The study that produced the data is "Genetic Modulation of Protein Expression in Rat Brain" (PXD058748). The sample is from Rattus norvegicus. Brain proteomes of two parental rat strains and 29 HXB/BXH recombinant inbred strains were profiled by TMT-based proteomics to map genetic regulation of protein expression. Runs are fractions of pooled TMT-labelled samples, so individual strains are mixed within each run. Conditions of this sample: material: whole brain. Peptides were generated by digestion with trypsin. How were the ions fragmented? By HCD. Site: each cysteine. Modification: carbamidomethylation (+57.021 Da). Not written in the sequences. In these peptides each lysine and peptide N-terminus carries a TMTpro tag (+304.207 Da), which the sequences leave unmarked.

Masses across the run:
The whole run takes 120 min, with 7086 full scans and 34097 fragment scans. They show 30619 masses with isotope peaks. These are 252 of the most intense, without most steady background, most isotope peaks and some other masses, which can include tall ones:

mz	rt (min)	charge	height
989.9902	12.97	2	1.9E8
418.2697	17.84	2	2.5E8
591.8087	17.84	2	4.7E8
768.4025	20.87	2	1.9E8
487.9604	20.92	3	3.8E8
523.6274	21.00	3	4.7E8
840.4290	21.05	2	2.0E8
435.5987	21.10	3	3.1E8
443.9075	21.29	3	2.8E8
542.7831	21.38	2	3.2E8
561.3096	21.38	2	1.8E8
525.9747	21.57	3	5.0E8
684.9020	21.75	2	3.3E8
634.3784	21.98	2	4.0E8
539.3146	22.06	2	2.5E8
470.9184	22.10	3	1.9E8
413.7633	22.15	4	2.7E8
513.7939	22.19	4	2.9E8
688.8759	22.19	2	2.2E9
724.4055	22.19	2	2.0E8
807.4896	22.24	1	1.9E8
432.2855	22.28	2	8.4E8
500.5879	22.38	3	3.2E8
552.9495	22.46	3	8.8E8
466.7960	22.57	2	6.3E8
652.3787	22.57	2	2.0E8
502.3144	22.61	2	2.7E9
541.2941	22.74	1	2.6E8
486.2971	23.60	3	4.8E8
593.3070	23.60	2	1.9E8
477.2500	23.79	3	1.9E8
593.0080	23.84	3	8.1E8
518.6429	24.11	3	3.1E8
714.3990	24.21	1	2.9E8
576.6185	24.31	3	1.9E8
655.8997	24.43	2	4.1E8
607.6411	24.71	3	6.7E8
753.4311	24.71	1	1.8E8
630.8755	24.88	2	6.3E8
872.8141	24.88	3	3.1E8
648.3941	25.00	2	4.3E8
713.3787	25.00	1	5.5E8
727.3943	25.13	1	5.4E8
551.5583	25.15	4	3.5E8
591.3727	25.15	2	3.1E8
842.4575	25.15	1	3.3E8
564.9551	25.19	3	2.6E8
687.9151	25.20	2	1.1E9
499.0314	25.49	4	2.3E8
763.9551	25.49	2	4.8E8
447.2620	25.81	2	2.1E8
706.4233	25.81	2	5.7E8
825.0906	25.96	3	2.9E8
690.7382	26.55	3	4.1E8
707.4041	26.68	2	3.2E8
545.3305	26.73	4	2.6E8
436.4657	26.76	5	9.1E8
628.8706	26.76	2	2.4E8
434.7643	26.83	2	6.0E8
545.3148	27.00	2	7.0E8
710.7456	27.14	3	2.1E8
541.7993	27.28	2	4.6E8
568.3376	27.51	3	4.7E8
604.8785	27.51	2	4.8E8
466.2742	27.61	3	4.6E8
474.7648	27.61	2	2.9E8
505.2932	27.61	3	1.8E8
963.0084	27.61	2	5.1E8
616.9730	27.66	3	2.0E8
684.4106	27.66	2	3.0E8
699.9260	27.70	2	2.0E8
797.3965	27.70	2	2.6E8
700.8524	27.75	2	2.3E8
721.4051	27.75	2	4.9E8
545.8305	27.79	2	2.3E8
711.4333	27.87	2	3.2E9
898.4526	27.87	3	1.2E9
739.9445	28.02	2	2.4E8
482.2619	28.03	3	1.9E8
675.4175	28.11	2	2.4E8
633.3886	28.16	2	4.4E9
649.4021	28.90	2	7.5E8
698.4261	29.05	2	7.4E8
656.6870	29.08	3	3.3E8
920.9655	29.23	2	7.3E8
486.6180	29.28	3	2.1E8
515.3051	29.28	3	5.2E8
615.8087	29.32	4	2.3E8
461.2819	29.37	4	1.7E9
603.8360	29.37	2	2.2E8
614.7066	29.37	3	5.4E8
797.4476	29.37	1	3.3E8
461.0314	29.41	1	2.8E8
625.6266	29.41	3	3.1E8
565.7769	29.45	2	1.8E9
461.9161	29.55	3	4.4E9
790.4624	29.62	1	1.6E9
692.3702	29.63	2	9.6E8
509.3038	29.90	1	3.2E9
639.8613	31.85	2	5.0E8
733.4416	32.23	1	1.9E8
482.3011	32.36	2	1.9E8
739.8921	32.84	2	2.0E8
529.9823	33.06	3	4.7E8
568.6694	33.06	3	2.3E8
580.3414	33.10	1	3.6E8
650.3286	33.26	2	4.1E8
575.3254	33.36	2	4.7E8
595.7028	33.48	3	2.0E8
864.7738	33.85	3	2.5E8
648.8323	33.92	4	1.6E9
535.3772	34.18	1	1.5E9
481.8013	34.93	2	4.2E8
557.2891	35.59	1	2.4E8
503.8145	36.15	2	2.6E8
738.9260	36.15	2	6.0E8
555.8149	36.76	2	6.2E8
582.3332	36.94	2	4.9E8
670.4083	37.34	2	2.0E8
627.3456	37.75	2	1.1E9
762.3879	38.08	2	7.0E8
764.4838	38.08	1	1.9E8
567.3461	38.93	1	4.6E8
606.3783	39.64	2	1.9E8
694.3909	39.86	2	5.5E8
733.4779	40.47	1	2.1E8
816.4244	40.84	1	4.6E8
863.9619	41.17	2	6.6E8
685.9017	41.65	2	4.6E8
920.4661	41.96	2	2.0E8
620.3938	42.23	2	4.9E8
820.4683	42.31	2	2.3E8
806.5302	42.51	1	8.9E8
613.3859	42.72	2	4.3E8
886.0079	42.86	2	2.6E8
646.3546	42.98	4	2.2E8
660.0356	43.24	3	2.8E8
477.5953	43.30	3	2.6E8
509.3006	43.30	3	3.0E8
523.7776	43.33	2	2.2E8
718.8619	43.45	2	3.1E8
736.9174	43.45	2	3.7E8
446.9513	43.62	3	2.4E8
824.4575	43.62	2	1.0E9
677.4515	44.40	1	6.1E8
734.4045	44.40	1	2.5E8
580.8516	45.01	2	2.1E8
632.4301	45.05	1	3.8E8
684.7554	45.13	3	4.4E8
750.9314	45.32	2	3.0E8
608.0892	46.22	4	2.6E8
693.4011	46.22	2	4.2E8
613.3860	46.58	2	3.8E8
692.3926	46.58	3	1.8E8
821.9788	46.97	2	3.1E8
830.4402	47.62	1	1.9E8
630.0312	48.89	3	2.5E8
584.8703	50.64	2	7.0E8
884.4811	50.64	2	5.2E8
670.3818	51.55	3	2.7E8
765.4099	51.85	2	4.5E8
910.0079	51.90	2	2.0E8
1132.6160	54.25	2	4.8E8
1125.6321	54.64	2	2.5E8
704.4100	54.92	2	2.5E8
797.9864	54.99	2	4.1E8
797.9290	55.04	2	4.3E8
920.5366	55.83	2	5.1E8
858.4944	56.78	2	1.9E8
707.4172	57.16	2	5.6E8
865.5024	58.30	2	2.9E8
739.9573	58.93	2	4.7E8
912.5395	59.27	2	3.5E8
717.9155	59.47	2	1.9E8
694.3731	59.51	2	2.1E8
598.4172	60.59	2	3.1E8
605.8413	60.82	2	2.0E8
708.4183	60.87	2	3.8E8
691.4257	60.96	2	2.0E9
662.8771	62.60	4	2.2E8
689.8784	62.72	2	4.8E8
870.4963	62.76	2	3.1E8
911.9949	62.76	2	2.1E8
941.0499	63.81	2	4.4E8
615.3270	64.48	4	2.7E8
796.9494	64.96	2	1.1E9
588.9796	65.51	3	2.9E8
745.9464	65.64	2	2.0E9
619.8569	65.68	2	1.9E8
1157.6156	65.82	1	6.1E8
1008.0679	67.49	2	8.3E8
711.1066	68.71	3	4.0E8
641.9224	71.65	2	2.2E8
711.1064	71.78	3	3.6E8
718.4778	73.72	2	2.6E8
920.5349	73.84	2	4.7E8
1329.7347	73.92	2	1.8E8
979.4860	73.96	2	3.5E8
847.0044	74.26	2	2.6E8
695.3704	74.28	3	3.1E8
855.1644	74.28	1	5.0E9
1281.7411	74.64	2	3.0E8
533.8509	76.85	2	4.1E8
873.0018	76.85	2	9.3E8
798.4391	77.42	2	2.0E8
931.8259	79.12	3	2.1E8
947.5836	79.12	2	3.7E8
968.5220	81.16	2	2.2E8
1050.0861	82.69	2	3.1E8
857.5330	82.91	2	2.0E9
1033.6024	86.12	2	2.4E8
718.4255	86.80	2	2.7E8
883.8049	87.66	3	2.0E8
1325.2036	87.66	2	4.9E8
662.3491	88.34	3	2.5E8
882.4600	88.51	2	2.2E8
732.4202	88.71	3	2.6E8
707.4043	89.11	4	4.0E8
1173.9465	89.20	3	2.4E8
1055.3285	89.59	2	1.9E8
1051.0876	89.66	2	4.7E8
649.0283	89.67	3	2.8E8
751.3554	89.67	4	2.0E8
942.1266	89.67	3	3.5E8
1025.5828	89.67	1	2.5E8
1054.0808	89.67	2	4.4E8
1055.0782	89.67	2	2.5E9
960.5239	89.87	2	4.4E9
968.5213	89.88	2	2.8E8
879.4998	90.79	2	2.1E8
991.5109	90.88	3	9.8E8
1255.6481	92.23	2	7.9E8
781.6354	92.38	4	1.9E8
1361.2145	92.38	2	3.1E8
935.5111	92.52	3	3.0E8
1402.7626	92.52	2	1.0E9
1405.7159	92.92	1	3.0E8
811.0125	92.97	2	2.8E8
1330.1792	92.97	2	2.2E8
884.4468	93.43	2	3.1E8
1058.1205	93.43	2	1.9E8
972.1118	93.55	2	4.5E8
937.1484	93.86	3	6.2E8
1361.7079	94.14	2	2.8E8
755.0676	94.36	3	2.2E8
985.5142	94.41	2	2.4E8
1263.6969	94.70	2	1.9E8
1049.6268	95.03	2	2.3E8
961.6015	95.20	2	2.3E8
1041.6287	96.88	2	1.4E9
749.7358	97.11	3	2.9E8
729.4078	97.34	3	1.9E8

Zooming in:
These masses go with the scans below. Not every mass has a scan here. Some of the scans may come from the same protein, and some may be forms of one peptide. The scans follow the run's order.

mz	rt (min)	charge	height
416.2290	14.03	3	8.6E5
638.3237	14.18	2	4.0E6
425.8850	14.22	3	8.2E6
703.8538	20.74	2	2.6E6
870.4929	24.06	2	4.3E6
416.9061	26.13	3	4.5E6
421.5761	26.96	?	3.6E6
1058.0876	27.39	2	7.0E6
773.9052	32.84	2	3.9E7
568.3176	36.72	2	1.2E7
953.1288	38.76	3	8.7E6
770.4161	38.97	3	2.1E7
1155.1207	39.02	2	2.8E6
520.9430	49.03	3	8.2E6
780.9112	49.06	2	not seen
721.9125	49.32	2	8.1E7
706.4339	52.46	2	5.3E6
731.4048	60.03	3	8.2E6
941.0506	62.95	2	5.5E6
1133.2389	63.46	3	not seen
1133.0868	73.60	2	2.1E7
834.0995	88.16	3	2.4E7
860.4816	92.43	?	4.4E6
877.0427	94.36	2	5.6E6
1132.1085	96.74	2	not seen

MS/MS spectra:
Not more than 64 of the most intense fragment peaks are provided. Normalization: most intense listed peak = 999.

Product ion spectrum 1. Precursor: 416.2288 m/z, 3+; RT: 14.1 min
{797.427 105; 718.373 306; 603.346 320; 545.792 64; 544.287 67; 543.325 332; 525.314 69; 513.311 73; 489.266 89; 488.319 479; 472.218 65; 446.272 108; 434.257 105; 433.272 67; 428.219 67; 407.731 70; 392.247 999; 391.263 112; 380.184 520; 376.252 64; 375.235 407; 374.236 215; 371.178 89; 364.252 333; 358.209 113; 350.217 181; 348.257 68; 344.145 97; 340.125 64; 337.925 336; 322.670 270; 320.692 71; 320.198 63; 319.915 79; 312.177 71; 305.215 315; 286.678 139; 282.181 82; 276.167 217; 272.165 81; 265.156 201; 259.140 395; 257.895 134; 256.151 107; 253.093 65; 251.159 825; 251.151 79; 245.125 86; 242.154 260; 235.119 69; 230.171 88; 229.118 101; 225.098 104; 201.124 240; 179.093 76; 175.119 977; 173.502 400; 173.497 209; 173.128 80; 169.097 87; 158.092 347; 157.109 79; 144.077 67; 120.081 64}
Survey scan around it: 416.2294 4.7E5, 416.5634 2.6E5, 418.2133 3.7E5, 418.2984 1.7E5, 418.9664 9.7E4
Matches:
1. SHDDIVTR | secure
Assignments: 157.109: y1-H2O, 158.092: y1-NH3, 173.128: int VT-CO, 175.119: y1, 201.124: int VT, 225.098: int HD-CO, 229.118: int DI, 253.093: int HD, 256.151: b2-H2O²⁺, 259.140: y2-NH3, 265.156: b2²⁺, 276.167: y2, 305.215: cleaved tag, 322.670: b3²⁺, 344.145: int DDI, 358.209: y3-NH3, 364.252: a1, 371.178: b4-H2O²⁺, 375.235: y3, 380.184: b4²⁺, 392.247: b1, 428.219: y7²⁺, 488.319: y4, 603.346: y5, 718.373: y6

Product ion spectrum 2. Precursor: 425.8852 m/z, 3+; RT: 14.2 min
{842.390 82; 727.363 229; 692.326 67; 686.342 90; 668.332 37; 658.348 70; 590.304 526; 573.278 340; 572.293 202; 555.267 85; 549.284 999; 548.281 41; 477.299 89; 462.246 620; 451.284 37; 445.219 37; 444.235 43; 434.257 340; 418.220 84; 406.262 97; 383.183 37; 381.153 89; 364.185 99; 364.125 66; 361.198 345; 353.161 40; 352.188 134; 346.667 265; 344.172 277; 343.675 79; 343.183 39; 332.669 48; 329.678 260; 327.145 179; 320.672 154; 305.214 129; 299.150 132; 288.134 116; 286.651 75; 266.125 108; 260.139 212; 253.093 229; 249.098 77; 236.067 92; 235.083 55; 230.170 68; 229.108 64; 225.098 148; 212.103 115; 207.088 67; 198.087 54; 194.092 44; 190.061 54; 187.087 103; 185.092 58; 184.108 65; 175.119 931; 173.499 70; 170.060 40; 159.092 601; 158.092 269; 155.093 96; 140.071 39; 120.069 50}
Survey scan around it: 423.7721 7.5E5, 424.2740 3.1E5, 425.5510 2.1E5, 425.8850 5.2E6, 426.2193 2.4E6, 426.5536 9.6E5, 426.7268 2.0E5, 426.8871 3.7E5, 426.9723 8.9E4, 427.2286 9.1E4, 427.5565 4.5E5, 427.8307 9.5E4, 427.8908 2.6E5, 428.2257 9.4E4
Matches:
1. EDHQTWR | secure
Assignments: 158.092: y1-NH3, 159.092: immonium W, 175.119: y1, 225.098: int DH-CO, 253.093: int DH, 260.139: int TW-CO, 266.125: int HQ, 286.651: y4-H2O²⁺, 288.134: int TW, 305.214: cleaved tag, 343.675: b3²⁺, 344.172: y2-NH3, 361.198: y2, 364.185: y5²⁺, 381.153: int DHQ, 406.262: a1, 434.257: b1, 444.235: y3-H2O, 445.219: y3-NH3, 462.246: y3, 549.284: b2, 572.293: y4-H2O, 573.278: y4-NH3, 590.304: y4, 658.348: a3, 668.332: b3-H2O, 686.342: b3, 727.363: y5, 842.390: y6

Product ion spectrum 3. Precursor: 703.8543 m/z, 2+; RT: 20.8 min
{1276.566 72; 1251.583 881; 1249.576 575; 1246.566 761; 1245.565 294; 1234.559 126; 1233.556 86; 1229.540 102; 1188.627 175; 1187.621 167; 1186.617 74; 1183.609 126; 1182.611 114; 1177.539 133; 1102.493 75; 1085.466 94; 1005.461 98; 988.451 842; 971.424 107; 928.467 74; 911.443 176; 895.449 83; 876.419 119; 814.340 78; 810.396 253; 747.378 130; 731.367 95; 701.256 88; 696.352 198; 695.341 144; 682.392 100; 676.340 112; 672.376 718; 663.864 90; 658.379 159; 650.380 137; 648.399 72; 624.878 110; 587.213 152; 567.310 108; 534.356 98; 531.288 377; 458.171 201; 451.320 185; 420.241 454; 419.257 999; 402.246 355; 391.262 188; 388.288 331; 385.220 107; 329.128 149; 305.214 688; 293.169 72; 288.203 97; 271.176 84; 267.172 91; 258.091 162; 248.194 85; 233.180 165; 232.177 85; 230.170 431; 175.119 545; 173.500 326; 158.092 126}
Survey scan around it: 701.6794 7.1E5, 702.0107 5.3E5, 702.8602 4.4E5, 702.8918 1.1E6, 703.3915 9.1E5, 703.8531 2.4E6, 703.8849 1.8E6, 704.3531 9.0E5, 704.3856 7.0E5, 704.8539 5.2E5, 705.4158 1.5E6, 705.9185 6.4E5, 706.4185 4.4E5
Matches:
1. NPCAEENLR | secure
Assignments: 158.092: y1-NH3, 175.119: y1, 271.176: y2-NH3, 288.203: y2, 305.214: cleaved tag, 329.128: int PCA, 385.220: y3-NH3, 391.262: a1, 402.246: y3, 419.257: b1, 458.171: int PCAE, 531.288: y4, 587.213: int PCAEE, 676.340: b3, 695.341: prec-NH3²⁺, 701.256: int PCAEEN, 731.367: y6, 747.378: b4, 876.419: b5, 971.424: y8-NH3, 988.451: y8, 1005.461: b6

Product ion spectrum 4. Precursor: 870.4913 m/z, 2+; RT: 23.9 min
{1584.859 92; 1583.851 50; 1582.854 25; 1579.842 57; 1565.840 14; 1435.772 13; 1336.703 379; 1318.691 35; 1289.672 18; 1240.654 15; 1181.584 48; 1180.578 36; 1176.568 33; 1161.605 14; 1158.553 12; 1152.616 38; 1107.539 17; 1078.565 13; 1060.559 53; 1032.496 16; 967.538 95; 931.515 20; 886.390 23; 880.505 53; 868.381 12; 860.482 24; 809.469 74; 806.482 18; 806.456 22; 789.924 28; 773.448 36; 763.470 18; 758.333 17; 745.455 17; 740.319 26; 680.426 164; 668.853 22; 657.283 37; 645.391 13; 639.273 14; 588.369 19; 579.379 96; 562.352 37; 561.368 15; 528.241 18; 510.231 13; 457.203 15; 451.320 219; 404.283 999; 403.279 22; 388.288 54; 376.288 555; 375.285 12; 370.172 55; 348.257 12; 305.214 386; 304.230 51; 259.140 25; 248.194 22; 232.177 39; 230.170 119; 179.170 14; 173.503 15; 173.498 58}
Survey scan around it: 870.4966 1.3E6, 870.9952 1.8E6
Matches:
1. VPSGQSAETQK | secure
Assignments: 305.214: cleaved tag, 370.172: int PSGQ, 376.288: a1, 404.283: b1, 451.320: y1, 457.203: int PSGQS, 528.241: int PSGQSA, 561.368: y2-H2O, 562.352: y2-NH3, 579.379: y2, 588.369: b3, 645.391: b4, 668.853: y10²⁺, 680.426: y3, 745.455: a5, 773.448: b5, 809.469: y4, 860.482: b6, 880.505: y5, 931.515: b7, 967.538: y6, 1060.559: b8, 1078.565: y7-NH3, 1152.616: y8, 1161.605: b9, 1289.672: b10, 1318.691: y10-H2O, 1336.703: y10

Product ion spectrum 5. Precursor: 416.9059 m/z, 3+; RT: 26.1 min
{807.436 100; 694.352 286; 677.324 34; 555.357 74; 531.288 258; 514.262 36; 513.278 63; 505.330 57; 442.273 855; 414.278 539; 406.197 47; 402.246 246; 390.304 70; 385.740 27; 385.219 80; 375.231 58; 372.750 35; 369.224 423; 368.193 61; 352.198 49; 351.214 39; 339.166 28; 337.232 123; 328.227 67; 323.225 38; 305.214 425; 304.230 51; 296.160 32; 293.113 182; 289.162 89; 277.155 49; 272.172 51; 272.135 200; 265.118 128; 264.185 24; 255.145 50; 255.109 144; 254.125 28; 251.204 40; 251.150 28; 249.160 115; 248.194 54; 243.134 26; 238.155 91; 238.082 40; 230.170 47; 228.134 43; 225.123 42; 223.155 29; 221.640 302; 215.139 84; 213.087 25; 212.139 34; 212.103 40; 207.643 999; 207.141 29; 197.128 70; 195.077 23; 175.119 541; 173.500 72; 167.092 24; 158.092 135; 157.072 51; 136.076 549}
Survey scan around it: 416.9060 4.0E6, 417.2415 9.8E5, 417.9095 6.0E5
Matches:
1. HLYELNR | probable
Assignments: 136.076: immonium Y, 158.092: y1-NH3, 175.119: y1, 215.139: int EL-CO, 221.640: b1²⁺, 225.123: int EL-H2O, 228.134: int LN, 243.134: int EL, 249.160: int LY-CO, 265.118: int YE-CO, 272.135: y2-NH3, 277.155: int LY, 289.162: y2, 293.113: int YE, 305.214: cleaved tag, 339.166: y5-NH3²⁺, 385.219: y3-NH3, 402.246: y3, 406.197: int LYE, 414.278: a1, 442.273: b1, 513.278: y4-H2O, 514.262: y4-NH3, 531.288: y4, 555.357: b2, 677.324: y5-NH3, 694.352: y5, 807.436: y6

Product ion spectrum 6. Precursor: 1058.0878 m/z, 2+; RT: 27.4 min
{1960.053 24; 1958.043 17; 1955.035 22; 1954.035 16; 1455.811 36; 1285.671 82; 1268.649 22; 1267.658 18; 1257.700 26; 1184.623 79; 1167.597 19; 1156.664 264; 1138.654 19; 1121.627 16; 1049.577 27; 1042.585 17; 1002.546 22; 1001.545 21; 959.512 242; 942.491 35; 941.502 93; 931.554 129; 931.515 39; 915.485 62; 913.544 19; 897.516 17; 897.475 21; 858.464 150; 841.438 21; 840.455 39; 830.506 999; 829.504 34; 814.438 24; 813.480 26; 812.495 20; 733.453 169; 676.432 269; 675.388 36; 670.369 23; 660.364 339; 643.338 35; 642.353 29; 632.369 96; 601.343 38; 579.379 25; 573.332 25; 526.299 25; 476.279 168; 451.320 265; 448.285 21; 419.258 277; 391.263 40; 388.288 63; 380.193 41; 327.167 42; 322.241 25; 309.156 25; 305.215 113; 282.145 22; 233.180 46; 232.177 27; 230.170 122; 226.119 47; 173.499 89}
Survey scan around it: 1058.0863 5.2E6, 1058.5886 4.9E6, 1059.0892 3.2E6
Matches:
1. NGPSPTTPQTPGPQK | secure
Assignments: 226.119: int PQ, 282.145: int PSP, 305.215: cleaved tag, 309.156: int TPQ-H2O, 327.167: int TPQ, 380.193: int PGPQ, 391.263: a1, 419.258: b1, 448.285: a2, 451.320: y1, 476.279: b2, 573.332: b3, 579.379: y2, 632.369: a4, 642.353: b4-H2O, 643.338: b4-NH3, 660.364: b4, 676.432: y3, 733.453: y4, 813.480: y5-NH3, 830.506: y5, 840.455: b6-H2O, 841.438: b6-NH3, 858.464: b6, 913.544: y6-H2O, 931.515: a7, 931.554: y6, 941.502: b7-H2O, 942.491: b7-NH3, 959.512: b7, 1042.585: y7-NH3, 1049.577: prec-NH3²⁺, 1138.654: y8-H2O, 1156.664: y8, 1167.597: b9-NH3, 1184.623: b9, 1267.658: b10-H2O, 1268.649: b10-NH3, 1285.671: b10, 1455.811: y11

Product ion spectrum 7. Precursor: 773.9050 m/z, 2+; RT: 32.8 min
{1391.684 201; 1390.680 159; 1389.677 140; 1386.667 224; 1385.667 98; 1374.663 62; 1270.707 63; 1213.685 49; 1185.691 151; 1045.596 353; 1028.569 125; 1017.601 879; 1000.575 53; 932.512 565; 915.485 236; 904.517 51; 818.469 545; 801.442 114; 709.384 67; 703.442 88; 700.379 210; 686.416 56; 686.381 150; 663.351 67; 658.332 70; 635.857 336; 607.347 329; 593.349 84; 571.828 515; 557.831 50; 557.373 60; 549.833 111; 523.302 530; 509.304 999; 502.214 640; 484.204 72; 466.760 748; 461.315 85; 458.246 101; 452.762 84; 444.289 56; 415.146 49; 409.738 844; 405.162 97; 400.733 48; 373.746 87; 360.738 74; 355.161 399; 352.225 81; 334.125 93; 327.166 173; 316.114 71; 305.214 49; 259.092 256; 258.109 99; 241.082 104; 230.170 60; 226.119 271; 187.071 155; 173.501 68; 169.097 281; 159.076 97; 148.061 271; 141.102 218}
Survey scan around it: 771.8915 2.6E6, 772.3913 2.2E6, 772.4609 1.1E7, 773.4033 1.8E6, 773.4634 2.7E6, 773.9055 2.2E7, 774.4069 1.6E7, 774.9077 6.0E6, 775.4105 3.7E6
Matches:
1. RIEDNLPAGEE | secure
Assignments: 141.102: int PA-CO, 148.061: y1, 159.076: int GE-CO, 169.097: int PA, 187.071: int GE, 226.119: int PAG, 258.109: int AGE, 259.092: y2-H2O, 305.214: cleaved tag, 316.114: y3-H2O, 334.125: y3, 355.161: int PAGE, 405.162: y4, 458.246: b5-NH3²⁺, 461.315: b1, 466.760: b5²⁺, 484.204: y5-H2O, 502.214: y5, 523.302: b6²⁺, 557.373: b2-NH3, 571.828: b7²⁺, 607.347: b8²⁺, 635.857: b9²⁺, 686.416: b3-NH3, 700.379: b10²⁺, 703.442: b3, 801.442: b4-NH3, 818.469: b4, 904.517: a5, 915.485: b5-NH3, 932.512: b5, 1017.601: a6, 1028.569: b6-NH3, 1045.596: b6, 1185.691: a8, 1213.685: b8, 1270.707: b9

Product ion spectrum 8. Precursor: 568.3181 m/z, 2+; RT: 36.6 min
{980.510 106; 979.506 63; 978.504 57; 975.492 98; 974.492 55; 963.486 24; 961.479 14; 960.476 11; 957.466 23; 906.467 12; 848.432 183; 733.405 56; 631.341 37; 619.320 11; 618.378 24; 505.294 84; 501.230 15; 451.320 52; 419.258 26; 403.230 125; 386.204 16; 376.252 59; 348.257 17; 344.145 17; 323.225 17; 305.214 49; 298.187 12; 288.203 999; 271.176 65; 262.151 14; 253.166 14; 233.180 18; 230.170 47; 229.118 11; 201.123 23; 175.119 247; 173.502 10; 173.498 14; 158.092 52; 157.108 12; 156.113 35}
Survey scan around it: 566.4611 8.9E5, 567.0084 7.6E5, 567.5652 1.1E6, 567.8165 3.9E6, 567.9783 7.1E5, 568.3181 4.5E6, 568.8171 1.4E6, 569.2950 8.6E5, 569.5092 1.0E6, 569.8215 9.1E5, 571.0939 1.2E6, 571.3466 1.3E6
Matches:
1. AELDDLR | secure
Assignments: 157.108: y1-H2O, 158.092: y1-NH3, 175.119: y1, 201.123: int LD-CO, 229.118: int LD, 271.176: y2-NH3, 288.203: y2, 305.214: cleaved tag, 344.145: int LDD, 348.257: a1, 376.252: b1, 386.204: y3-NH3, 403.230: y3, 501.230: y4-NH3, 505.294: b2, 618.378: b3, 631.341: y5, 733.405: b4, 848.432: b5

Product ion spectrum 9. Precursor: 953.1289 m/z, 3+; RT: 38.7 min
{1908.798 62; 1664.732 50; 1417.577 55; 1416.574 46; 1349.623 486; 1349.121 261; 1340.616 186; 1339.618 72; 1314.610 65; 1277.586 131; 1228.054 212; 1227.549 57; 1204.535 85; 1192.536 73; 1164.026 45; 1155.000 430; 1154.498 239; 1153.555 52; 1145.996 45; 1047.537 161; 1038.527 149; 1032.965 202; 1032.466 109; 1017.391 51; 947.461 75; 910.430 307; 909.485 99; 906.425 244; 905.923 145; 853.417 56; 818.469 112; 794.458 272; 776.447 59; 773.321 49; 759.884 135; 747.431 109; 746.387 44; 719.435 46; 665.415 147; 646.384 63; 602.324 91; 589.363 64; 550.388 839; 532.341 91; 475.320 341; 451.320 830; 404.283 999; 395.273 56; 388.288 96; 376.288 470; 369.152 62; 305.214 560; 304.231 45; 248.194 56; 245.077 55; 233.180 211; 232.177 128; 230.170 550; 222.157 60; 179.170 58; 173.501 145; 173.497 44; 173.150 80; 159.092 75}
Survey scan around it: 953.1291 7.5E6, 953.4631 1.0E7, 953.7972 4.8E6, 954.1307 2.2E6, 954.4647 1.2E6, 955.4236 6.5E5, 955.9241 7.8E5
Matches:
1. VAGGGTAGGDRWEGEDEDEDVK | secure
Assignments: 159.092: immonium W, 245.077: int ED, 305.214: cleaved tag, 376.288: a1, 404.283: b1, 451.320: y1, 475.320: b2, 532.341: b3, 550.388: y2, 589.363: b4, 602.324: b11²⁺, 646.384: b5, 665.415: y3, 719.435: a6, 747.431: b6, 759.884: b13²⁺, 776.447: y4-H2O, 794.458: y4, 818.469: b7, 905.923: y12²⁺, 906.425: y12²⁺ M+1, 909.485: y5, 910.430: b16²⁺, 947.461: prec-NH3³⁺, 1032.466: b18²⁺, 1032.965: b18²⁺ M+1, 1038.527: y6, 1047.537: b10, 1145.996: b20-NH3²⁺, 1153.555: y7, 1154.498: b20²⁺, 1155.000: y19-NH3²⁺, 1227.549: y21²⁺, 1339.618: y9

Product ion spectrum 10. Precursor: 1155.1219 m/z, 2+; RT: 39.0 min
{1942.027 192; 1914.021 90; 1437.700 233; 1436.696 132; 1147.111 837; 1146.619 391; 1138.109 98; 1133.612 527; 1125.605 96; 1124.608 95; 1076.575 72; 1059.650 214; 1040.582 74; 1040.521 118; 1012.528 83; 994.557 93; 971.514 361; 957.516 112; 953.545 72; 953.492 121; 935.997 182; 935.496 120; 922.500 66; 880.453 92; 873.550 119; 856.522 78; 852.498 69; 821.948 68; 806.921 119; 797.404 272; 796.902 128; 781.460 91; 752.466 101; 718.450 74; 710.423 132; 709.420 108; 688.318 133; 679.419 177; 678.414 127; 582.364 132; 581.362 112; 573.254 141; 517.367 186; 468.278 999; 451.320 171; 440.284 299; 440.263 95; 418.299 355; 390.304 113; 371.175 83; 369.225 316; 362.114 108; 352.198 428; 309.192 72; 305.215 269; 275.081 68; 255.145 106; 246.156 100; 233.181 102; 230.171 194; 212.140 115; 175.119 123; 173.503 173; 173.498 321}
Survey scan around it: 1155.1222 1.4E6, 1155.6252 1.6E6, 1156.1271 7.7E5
Matches:
1. IVAERPGTNSTGPGPMAPPR | probable
Assignments: 175.119: y1, 255.145: y2-NH3, 305.215: cleaved tag, 352.198: y3-NH3, 369.225: y3, 390.304: a1, 418.299: b1, 440.263: y4, 517.367: b2, 796.902: y16²⁺, 856.522: b5-NH3, 873.550: b5, 935.496: b16²⁺, 935.997: b16²⁺ M+1, 1146.619: prec-NH3²⁺, 1147.111: prec-NH3²⁺ M+1, 1436.696: y15

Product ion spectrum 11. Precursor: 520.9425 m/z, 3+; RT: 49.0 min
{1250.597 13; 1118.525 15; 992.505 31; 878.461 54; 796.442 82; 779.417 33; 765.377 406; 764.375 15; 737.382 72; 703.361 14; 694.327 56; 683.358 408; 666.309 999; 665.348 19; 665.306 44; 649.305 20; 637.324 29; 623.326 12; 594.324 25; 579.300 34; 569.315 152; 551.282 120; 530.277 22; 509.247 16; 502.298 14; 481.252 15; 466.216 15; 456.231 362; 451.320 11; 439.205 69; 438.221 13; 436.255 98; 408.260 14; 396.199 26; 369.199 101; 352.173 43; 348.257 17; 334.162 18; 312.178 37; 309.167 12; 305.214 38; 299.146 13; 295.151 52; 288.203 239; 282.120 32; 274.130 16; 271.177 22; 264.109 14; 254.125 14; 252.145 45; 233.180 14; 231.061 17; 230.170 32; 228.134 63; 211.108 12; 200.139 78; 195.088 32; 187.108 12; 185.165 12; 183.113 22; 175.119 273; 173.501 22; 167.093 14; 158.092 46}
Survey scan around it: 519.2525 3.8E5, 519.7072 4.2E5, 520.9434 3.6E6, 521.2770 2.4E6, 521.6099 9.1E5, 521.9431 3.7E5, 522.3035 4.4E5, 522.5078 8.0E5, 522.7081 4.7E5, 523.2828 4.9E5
Matches:
1. MDDVINISGHR | secure
Assignments: 158.092: y1-NH3, 167.093: int GH-CO, 175.119: y1, 195.088: int GH, 200.139: int IN-CO, 228.134: int IN, 231.061: int DD, 264.109: int SGH-H2O, 282.120: int SGH, 295.151: y2-NH3, 305.214: cleaved tag, 312.178: y2, 352.173: y3-NH3, 369.199: y3, 408.260: a1, 436.255: b1, 438.221: y4-H2O, 439.205: y4-NH3, 456.231: y4, 551.282: b2, 569.315: y5, 665.348: y6-H2O, 666.309: b3, 683.358: y6, 737.382: a4, 765.377: b4, 779.417: y7-NH3, 796.442: y7, 878.461: b5, 992.505: b6

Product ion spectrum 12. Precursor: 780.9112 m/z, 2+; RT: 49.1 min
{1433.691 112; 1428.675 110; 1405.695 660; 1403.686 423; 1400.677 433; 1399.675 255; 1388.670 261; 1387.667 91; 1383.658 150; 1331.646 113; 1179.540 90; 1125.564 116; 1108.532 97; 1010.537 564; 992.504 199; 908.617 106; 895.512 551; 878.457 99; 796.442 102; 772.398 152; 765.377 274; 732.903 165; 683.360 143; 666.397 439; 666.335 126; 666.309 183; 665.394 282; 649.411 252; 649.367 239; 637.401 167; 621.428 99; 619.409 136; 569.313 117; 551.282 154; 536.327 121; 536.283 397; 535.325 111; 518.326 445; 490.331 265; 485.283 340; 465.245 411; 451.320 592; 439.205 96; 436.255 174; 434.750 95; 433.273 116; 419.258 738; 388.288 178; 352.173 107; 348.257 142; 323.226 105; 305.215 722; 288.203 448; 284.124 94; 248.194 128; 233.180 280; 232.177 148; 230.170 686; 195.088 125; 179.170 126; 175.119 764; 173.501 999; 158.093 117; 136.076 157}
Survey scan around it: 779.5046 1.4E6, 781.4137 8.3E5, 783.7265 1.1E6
Same neutral mass as scan 11, at another charge and at about the same time. Recurring here: scan 11's b3, b4, b5, b6, y1, y5, y6 and y7.
Matches:
1. MDDVINISGHR | secure
Assignments: 158.093: y1-NH3, 175.119: y1, 305.215: cleaved tag, 352.173: y3-NH3, 436.255: b1, 439.205: y4-NH3, 551.282: b2, 569.313: y5, 666.309: b3, 666.335: y6-NH3, 683.360: y6, 765.377: b4, 772.398: prec-NH3²⁺, 796.442: y7, 878.457: b5, 895.512: y8, 992.504: b6, 1010.537: y9, 1108.532: y10-NH3, 1125.564: y10

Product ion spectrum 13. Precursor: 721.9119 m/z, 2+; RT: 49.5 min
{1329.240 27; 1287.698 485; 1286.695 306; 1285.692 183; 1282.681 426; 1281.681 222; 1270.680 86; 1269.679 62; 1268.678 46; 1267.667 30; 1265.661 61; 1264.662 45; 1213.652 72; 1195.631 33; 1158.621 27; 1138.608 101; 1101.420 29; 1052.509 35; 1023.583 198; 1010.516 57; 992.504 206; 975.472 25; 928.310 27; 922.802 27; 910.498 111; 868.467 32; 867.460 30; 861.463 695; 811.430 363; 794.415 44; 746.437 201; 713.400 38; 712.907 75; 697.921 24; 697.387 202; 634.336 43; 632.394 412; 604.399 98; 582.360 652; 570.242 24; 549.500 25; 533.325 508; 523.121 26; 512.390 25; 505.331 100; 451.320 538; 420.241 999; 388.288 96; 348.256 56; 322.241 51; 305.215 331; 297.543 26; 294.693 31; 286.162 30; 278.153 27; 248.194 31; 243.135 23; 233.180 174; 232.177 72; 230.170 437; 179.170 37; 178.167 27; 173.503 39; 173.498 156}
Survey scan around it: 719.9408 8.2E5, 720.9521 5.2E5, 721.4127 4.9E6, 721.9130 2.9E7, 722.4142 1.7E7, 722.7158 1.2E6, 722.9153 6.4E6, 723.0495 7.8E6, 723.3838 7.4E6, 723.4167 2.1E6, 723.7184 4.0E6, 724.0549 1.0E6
Matches:
1. DLVNDMK | secure
Assignments: 305.215: cleaved tag, 420.241: b1, 451.320: y1, 505.331: a2, 533.325: b2, 582.360: y2, 604.399: a3, 632.394: b3, 697.387: y3, 712.907: prec-H2O²⁺, 713.400: prec-NH3²⁺, 746.437: b4, 811.430: y4, 861.463: b5, 910.498: y5, 975.472: b6-NH3, 992.504: b6, 1023.583: y6

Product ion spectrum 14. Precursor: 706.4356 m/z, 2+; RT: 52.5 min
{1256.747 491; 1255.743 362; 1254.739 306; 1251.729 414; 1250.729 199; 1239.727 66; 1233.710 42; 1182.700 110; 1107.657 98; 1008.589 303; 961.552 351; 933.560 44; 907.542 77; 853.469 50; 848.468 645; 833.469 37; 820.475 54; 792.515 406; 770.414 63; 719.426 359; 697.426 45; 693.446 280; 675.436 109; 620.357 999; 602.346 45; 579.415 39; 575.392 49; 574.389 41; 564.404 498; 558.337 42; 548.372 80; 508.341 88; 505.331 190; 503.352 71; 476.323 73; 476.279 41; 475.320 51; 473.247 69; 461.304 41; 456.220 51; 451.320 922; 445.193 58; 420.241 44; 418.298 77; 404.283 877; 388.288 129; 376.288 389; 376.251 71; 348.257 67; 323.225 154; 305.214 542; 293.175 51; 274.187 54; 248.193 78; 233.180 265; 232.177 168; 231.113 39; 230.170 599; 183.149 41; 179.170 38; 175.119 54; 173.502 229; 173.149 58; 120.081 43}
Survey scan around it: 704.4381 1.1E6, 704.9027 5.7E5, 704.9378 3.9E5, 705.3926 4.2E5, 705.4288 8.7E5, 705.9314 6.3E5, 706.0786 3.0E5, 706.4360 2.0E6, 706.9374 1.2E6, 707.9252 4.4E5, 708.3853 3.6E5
Matches:
1. VTDVELK | secure
Assignments: 305.214: cleaved tag, 376.288: a1, 404.283: b1, 445.193: int TDVE, 451.320: y1, 505.331: b2, 564.404: y2, 602.346: b3-H2O, 620.357: b3, 675.436: y3-H2O, 693.446: y3, 697.426: prec-H2O²⁺, 719.426: b4, 792.515: y4, 820.475: a5, 848.468: b5, 907.542: y5, 933.560: a6, 961.552: b6, 1008.589: y6

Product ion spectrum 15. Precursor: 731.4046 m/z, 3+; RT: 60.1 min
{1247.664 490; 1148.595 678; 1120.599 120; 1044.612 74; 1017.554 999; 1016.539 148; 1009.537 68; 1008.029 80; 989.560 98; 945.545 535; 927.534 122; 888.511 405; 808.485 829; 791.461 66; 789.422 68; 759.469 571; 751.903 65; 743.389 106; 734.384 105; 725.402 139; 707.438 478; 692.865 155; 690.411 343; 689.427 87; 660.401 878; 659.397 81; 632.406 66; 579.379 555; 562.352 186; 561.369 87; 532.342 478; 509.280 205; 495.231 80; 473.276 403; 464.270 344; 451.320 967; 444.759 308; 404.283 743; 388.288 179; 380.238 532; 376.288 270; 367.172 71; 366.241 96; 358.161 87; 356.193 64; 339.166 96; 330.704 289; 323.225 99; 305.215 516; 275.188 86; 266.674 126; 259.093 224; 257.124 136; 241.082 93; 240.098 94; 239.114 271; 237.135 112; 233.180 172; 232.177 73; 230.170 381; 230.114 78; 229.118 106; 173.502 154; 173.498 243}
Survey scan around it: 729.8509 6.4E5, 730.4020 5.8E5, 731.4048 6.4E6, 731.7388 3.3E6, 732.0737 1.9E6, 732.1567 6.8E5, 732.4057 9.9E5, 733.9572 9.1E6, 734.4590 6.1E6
Matches:
1. VQQVEEMVHTQQK | secure
Assignments: 229.118: int VE, 230.114: int TQ, 237.135: int VH, 239.114: int HT, 241.082: int EE-H2O, 257.124: int QQ, 259.093: int EE, 305.215: cleaved tag, 356.193: int QQV, 358.161: int VEE, 367.172: int HTQ, 376.288: a1, 404.283: b1, 451.320: y1, 464.270: y5-H2O²⁺, 473.276: y5²⁺, 495.231: int HTQQ, 532.342: b2, 561.369: y2-H2O, 562.352: y2-NH3, 579.379: y2, 632.406: a3, 660.401: b3, 689.427: y3-H2O, 690.411: y3-NH3, 692.865: b9²⁺, 707.438: y3, 725.402: prec-H2O³⁺, 734.384: b10-H2O²⁺, 743.389: b10²⁺, 759.469: b4, 791.461: y4-NH3, 808.485: y4, 888.511: b5, 927.534: y5-H2O, 945.545: y5, 989.560: a6, 1017.554: b6, 1044.612: y6, 1120.599: a7, 1148.595: b7, 1247.664: b8

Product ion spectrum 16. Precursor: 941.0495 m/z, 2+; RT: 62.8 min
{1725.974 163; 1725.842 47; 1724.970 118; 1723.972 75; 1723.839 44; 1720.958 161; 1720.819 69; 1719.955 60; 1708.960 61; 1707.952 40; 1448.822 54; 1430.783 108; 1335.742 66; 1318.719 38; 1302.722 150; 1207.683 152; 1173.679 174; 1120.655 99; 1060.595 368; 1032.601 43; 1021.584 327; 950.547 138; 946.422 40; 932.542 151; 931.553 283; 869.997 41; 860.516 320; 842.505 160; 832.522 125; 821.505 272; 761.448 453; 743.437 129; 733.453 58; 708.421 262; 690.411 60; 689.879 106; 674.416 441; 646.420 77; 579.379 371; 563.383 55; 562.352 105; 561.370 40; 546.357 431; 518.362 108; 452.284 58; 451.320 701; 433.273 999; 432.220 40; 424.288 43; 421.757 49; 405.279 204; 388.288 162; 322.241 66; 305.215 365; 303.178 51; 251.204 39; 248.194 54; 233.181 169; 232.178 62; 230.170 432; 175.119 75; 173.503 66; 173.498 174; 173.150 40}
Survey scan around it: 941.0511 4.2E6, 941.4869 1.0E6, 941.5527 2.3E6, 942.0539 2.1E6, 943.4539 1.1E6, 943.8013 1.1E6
Matches:
1. QLQSVAELEQK | secure
Assignments: 305.215: cleaved tag, 405.279: a1, 433.273: b1, 451.320: y1, 518.362: a2, 546.357: b2, 561.370: y2-H2O, 562.352: y2-NH3, 579.379: y2, 646.420: a3, 674.416: b3, 690.411: y3-H2O, 708.421: y3, 733.453: a4, 743.437: b4-H2O, 761.448: b4, 821.505: y4, 832.522: a5, 842.505: b5-H2O, 860.516: b5, 931.553: b6, 932.542: prec-NH3²⁺, 950.547: y5, 1021.584: y6, 1032.601: a7, 1060.595: b7, 1120.655: y7, 1173.679: b8, 1207.683: y8, 1302.722: b9, 1318.719: y9-NH3, 1335.742: y9, 1430.783: b10, 1448.822: y10

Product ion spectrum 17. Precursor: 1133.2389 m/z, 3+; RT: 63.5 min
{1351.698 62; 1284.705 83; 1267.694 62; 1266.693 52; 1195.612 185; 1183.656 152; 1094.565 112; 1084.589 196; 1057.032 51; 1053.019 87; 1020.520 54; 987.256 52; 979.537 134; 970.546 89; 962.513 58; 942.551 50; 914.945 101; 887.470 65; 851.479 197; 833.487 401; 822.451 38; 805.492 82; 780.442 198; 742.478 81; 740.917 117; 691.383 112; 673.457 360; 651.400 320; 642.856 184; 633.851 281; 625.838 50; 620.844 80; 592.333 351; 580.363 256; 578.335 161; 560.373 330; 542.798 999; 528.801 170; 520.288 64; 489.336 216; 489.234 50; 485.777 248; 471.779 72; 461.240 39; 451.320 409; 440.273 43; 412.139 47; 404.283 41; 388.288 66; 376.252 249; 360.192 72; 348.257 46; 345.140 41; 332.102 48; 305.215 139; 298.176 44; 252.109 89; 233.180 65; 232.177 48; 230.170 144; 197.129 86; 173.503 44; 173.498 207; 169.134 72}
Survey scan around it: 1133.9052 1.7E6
Matches:
1. AIALCHNVTPVYECNGVTDQAEAEK | secure
Assignments: 169.134: int PV-CO, 197.129: int PV, 252.109: int HN, 298.176: int VTP, 305.215: cleaved tag, 332.102: int CNG, 345.140: int TDQ, 348.257: a1, 360.192: int PVY, 376.252: b1, 412.139: int CHN, 451.320: y1, 461.240: int TPVY, 485.777: b6²⁺, 489.234: int PVYE, 489.336: b2, 542.798: b7²⁺, 560.373: b3, 580.363: y2, 592.333: b8²⁺, 633.851: b9-H2O²⁺, 642.856: b9²⁺, 651.400: y3, 673.457: b4, 691.383: b10²⁺, 740.917: b11²⁺, 780.442: y4, 805.492: a5, 822.451: b12²⁺, 833.487: b5, 851.479: y5, 942.551: a6, 962.513: y6-NH3, 970.546: b6, 979.537: y6, 1084.589: b7, 1094.565: y7, 1183.656: b8, 1195.612: y8, 1266.693: b9-H2O, 1267.694: b9-H2O M+1, 1284.705: b9, 1351.698: y10

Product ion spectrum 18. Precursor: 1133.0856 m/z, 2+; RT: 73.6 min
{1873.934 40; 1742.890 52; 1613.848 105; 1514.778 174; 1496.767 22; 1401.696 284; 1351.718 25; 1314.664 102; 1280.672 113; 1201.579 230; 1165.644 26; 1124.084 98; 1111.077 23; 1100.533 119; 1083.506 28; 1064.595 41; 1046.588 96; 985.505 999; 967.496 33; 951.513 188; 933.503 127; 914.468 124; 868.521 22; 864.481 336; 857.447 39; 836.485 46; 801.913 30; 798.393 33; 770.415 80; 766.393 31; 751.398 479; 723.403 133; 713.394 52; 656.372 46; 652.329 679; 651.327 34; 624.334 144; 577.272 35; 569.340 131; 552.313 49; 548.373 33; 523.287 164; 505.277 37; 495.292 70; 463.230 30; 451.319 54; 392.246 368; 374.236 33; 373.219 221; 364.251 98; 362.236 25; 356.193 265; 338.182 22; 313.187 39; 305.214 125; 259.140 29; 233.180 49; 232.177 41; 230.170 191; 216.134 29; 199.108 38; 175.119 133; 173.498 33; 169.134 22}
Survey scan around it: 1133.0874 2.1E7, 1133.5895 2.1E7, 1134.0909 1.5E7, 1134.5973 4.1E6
Matches:
1. SMEVLSITDAGSGGSPVPTR | secure
Assignments: 175.119: y1, 199.108: int PT, 259.140: y2-NH3, 305.214: cleaved tag, 356.193: y3-NH3, 364.251: a1, 373.219: y3, 392.246: b1, 495.292: a2, 505.277: b2-H2O, 523.287: b2, 552.313: y5-NH3, 569.340: y5, 624.334: a3, 652.329: b3, 656.372: y6, 713.394: y7, 723.403: a4, 751.398: b4, 770.415: y8, 836.485: a5, 857.447: y9, 864.481: b5, 914.468: y10, 933.503: b6-H2O, 951.513: b6, 967.496: y11-H2O, 985.505: y11, 1046.588: b7-H2O, 1064.595: b7, 1083.506: y12-NH3, 1100.533: y12, 1124.084: prec-H2O²⁺, 1165.644: b8, 1201.579: y13, 1280.672: b9, 1314.664: y14, 1351.718: b10, 1401.696: y15, 1496.767: y16-H2O, 1514.778: y16, 1613.848: y17, 1742.890: y18, 1873.934: y19

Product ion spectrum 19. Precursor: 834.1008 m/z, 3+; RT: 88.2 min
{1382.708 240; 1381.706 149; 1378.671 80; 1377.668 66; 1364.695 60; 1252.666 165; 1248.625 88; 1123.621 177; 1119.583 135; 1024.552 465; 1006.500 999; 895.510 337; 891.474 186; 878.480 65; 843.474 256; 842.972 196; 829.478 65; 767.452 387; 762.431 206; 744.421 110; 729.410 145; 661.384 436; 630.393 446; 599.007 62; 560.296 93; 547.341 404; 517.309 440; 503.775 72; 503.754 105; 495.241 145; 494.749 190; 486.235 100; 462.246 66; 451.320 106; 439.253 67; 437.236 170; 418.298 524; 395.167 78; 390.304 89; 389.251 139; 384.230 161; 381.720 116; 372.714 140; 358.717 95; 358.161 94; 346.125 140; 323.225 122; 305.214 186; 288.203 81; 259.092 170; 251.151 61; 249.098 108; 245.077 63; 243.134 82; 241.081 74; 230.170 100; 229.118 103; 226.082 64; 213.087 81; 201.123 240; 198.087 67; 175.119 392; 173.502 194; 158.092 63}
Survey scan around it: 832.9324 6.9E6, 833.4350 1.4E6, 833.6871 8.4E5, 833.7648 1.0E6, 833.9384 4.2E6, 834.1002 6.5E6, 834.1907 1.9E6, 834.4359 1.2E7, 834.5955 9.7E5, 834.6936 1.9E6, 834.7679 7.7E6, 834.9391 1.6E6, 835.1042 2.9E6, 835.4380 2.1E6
Matches:
1. LENTEDIEEVEQHIQTIR | secure
Assignments: 158.092: y1-NH3, 175.119: y1, 201.123: int DI-CO, 229.118: int DI, 241.081: int EE-H2O, 243.134: int IE, 245.077: int ED, 251.151: int HI, 259.092: int EE, 288.203: y2, 305.214: cleaved tag, 346.125: int TED, 358.161: int EDI, 384.230: y6²⁺, 389.251: y3, 390.304: a1, 395.167: int EQH, 418.298: b1, 439.253: y7-H2O²⁺, 503.775: y8-H2O²⁺, 517.309: y4, 547.341: b2, 630.393: y5, 661.384: b3, 744.421: b4-H2O, 762.431: b4, 767.452: y6, 878.480: y7-NH3, 891.474: b5, 895.510: y7, 1006.500: b6, 1024.552: y8, 1119.583: b7, 1123.621: y9, 1248.625: b8, 1252.666: y10, 1377.668: b9, 1378.671: b9 M+1, 1381.706: y11, 1382.708: y11 M+1

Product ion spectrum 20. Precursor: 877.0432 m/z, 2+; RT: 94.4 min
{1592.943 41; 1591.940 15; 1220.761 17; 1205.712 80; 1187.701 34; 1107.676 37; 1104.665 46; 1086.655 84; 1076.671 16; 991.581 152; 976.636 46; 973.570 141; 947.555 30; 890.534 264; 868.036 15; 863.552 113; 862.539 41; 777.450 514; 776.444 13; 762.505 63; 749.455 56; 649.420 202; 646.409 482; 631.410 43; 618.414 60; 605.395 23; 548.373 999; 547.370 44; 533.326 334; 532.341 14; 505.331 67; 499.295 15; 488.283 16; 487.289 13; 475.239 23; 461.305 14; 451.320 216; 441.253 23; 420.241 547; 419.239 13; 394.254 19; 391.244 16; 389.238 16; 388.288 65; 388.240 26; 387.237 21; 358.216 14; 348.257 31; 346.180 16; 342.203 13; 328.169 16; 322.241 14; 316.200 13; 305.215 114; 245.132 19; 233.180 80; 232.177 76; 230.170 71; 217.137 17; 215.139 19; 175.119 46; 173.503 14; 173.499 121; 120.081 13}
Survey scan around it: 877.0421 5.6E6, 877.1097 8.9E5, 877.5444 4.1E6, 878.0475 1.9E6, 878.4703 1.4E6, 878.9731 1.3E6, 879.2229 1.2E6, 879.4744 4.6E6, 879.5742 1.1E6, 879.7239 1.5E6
Matches:
1. DILMITLTPK | secure
Assignments: 215.139: int IT, 217.137: int LM-CO, 245.132: int LM, 305.215: cleaved tag, 328.169: int MIT-H2O, 346.180: int MIT, 358.216: int ILM, 420.241: b1, 451.320: y1, 505.331: a2, 533.326: b2, 548.373: y2, 618.414: a3, 631.410: y3-H2O, 646.409: b3, 649.420: y3, 749.455: a4, 762.505: y4, 777.450: b4, 862.539: a5, 863.552: y5, 868.036: prec-H2O²⁺, 890.534: b5, 973.570: b6-H2O, 976.636: y6, 991.581: b6, 1076.671: a7, 1086.655: b7-H2O, 1104.665: b7, 1107.676: y7, 1187.701: b8-H2O, 1205.712: b8, 1220.761: y8

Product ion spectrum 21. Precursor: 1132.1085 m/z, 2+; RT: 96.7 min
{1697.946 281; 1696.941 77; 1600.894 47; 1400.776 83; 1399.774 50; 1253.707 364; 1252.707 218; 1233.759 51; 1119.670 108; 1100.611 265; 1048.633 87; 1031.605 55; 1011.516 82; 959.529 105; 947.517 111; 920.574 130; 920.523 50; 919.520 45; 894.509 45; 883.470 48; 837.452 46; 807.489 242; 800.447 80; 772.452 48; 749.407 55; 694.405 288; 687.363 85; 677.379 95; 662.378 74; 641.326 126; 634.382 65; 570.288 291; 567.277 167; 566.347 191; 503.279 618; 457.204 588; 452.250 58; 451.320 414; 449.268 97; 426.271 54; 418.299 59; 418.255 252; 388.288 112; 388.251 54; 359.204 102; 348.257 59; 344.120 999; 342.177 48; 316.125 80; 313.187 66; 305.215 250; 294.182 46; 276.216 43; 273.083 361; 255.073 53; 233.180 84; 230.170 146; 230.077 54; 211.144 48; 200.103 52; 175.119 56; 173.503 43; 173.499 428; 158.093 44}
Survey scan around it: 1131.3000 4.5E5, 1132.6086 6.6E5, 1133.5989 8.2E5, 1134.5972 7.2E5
Matches:
1. M(ox)DPSLFPPVPLFSGVPSR | probable
Assignments: 158.093: y1-NH3, 175.119: y1, 305.215: cleaved tag, 342.177: y3-NH3, 359.204: y3, 452.250: b1, 503.279: b2-CH4SO, 567.277: b2, 687.363: b4-CH4SO, 800.447: y15²⁺, 947.517: b6-CH4SO, 959.529: y9, 1011.516: b6, 1252.707: y12, 1399.774: y13, 1400.776: y13 M+1, 1696.941: y16

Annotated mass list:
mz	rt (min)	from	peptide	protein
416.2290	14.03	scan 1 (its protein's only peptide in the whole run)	SHDDIVTR	Kat5 (rests on one peptide)
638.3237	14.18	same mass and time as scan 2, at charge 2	EDHQTWR	Slc12a5
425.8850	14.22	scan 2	EDHQTWR	Slc12a5
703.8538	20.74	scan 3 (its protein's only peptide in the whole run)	NPCAEENLR	Fbxo6 (rests on one peptide)
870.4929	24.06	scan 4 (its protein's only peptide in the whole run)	VPSGQSAETQK	Naa50 (rests on one peptide)
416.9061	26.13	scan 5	HLYELNR	Usp32
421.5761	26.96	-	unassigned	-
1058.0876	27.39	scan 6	NGPSPTTPQTPGPQK	Cep170b
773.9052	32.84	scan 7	RIEDNLPAGEE	Trappc3
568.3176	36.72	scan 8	AELDDLR	Mtcl3
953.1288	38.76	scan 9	VAGGGTAGGDRWEGEDEDEDVK	Eif3j
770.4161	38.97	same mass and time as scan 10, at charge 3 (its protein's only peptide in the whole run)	IVAERPGTNSTGPGPMAPPR	Trim28 (rests on one peptide)
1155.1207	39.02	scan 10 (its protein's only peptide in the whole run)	IVAERPGTNSTGPGPMAPPR	Trim28 (rests on one peptide)
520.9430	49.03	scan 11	MDDVINISGHR	Acss1
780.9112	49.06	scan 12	MDDVINISGHR	Acss1
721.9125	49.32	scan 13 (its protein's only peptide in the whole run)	DLVNDMK	Anxa5 (rests on one peptide)
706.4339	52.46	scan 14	VTDVELK	Usp32
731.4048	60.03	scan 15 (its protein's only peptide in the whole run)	VQQVEEMVHTQQK	Palmd (rests on one peptide)
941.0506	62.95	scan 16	QLQSVAELEQK	Hectd4
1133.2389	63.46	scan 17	AIALCHNVTPVYECNGVTDQAEAEK	Atp9a
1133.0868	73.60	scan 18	SMEVLSITDAGSGGSPVPTR	Brsk1
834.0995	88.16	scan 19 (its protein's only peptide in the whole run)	LENTEDIEEVEQHIQTIR	Lmbrd1 (rests on one peptide)
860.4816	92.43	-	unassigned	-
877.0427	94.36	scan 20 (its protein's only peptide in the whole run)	DILMITLTPK	Ig gamma-2C chain C region (P20762) (rests on one peptide)
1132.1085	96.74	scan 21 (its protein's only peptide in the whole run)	M(ox)DPSLFPPVPLFSGVPSR	Mogs (rests on one peptide)

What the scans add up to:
- Scans 5 and 14: 2 peptides of ubiquitinyl hydrolase 1 (Usp32, A0ABK0LXJ2). These scans cover residues 91-97 and 838-844 of its 1675 residues.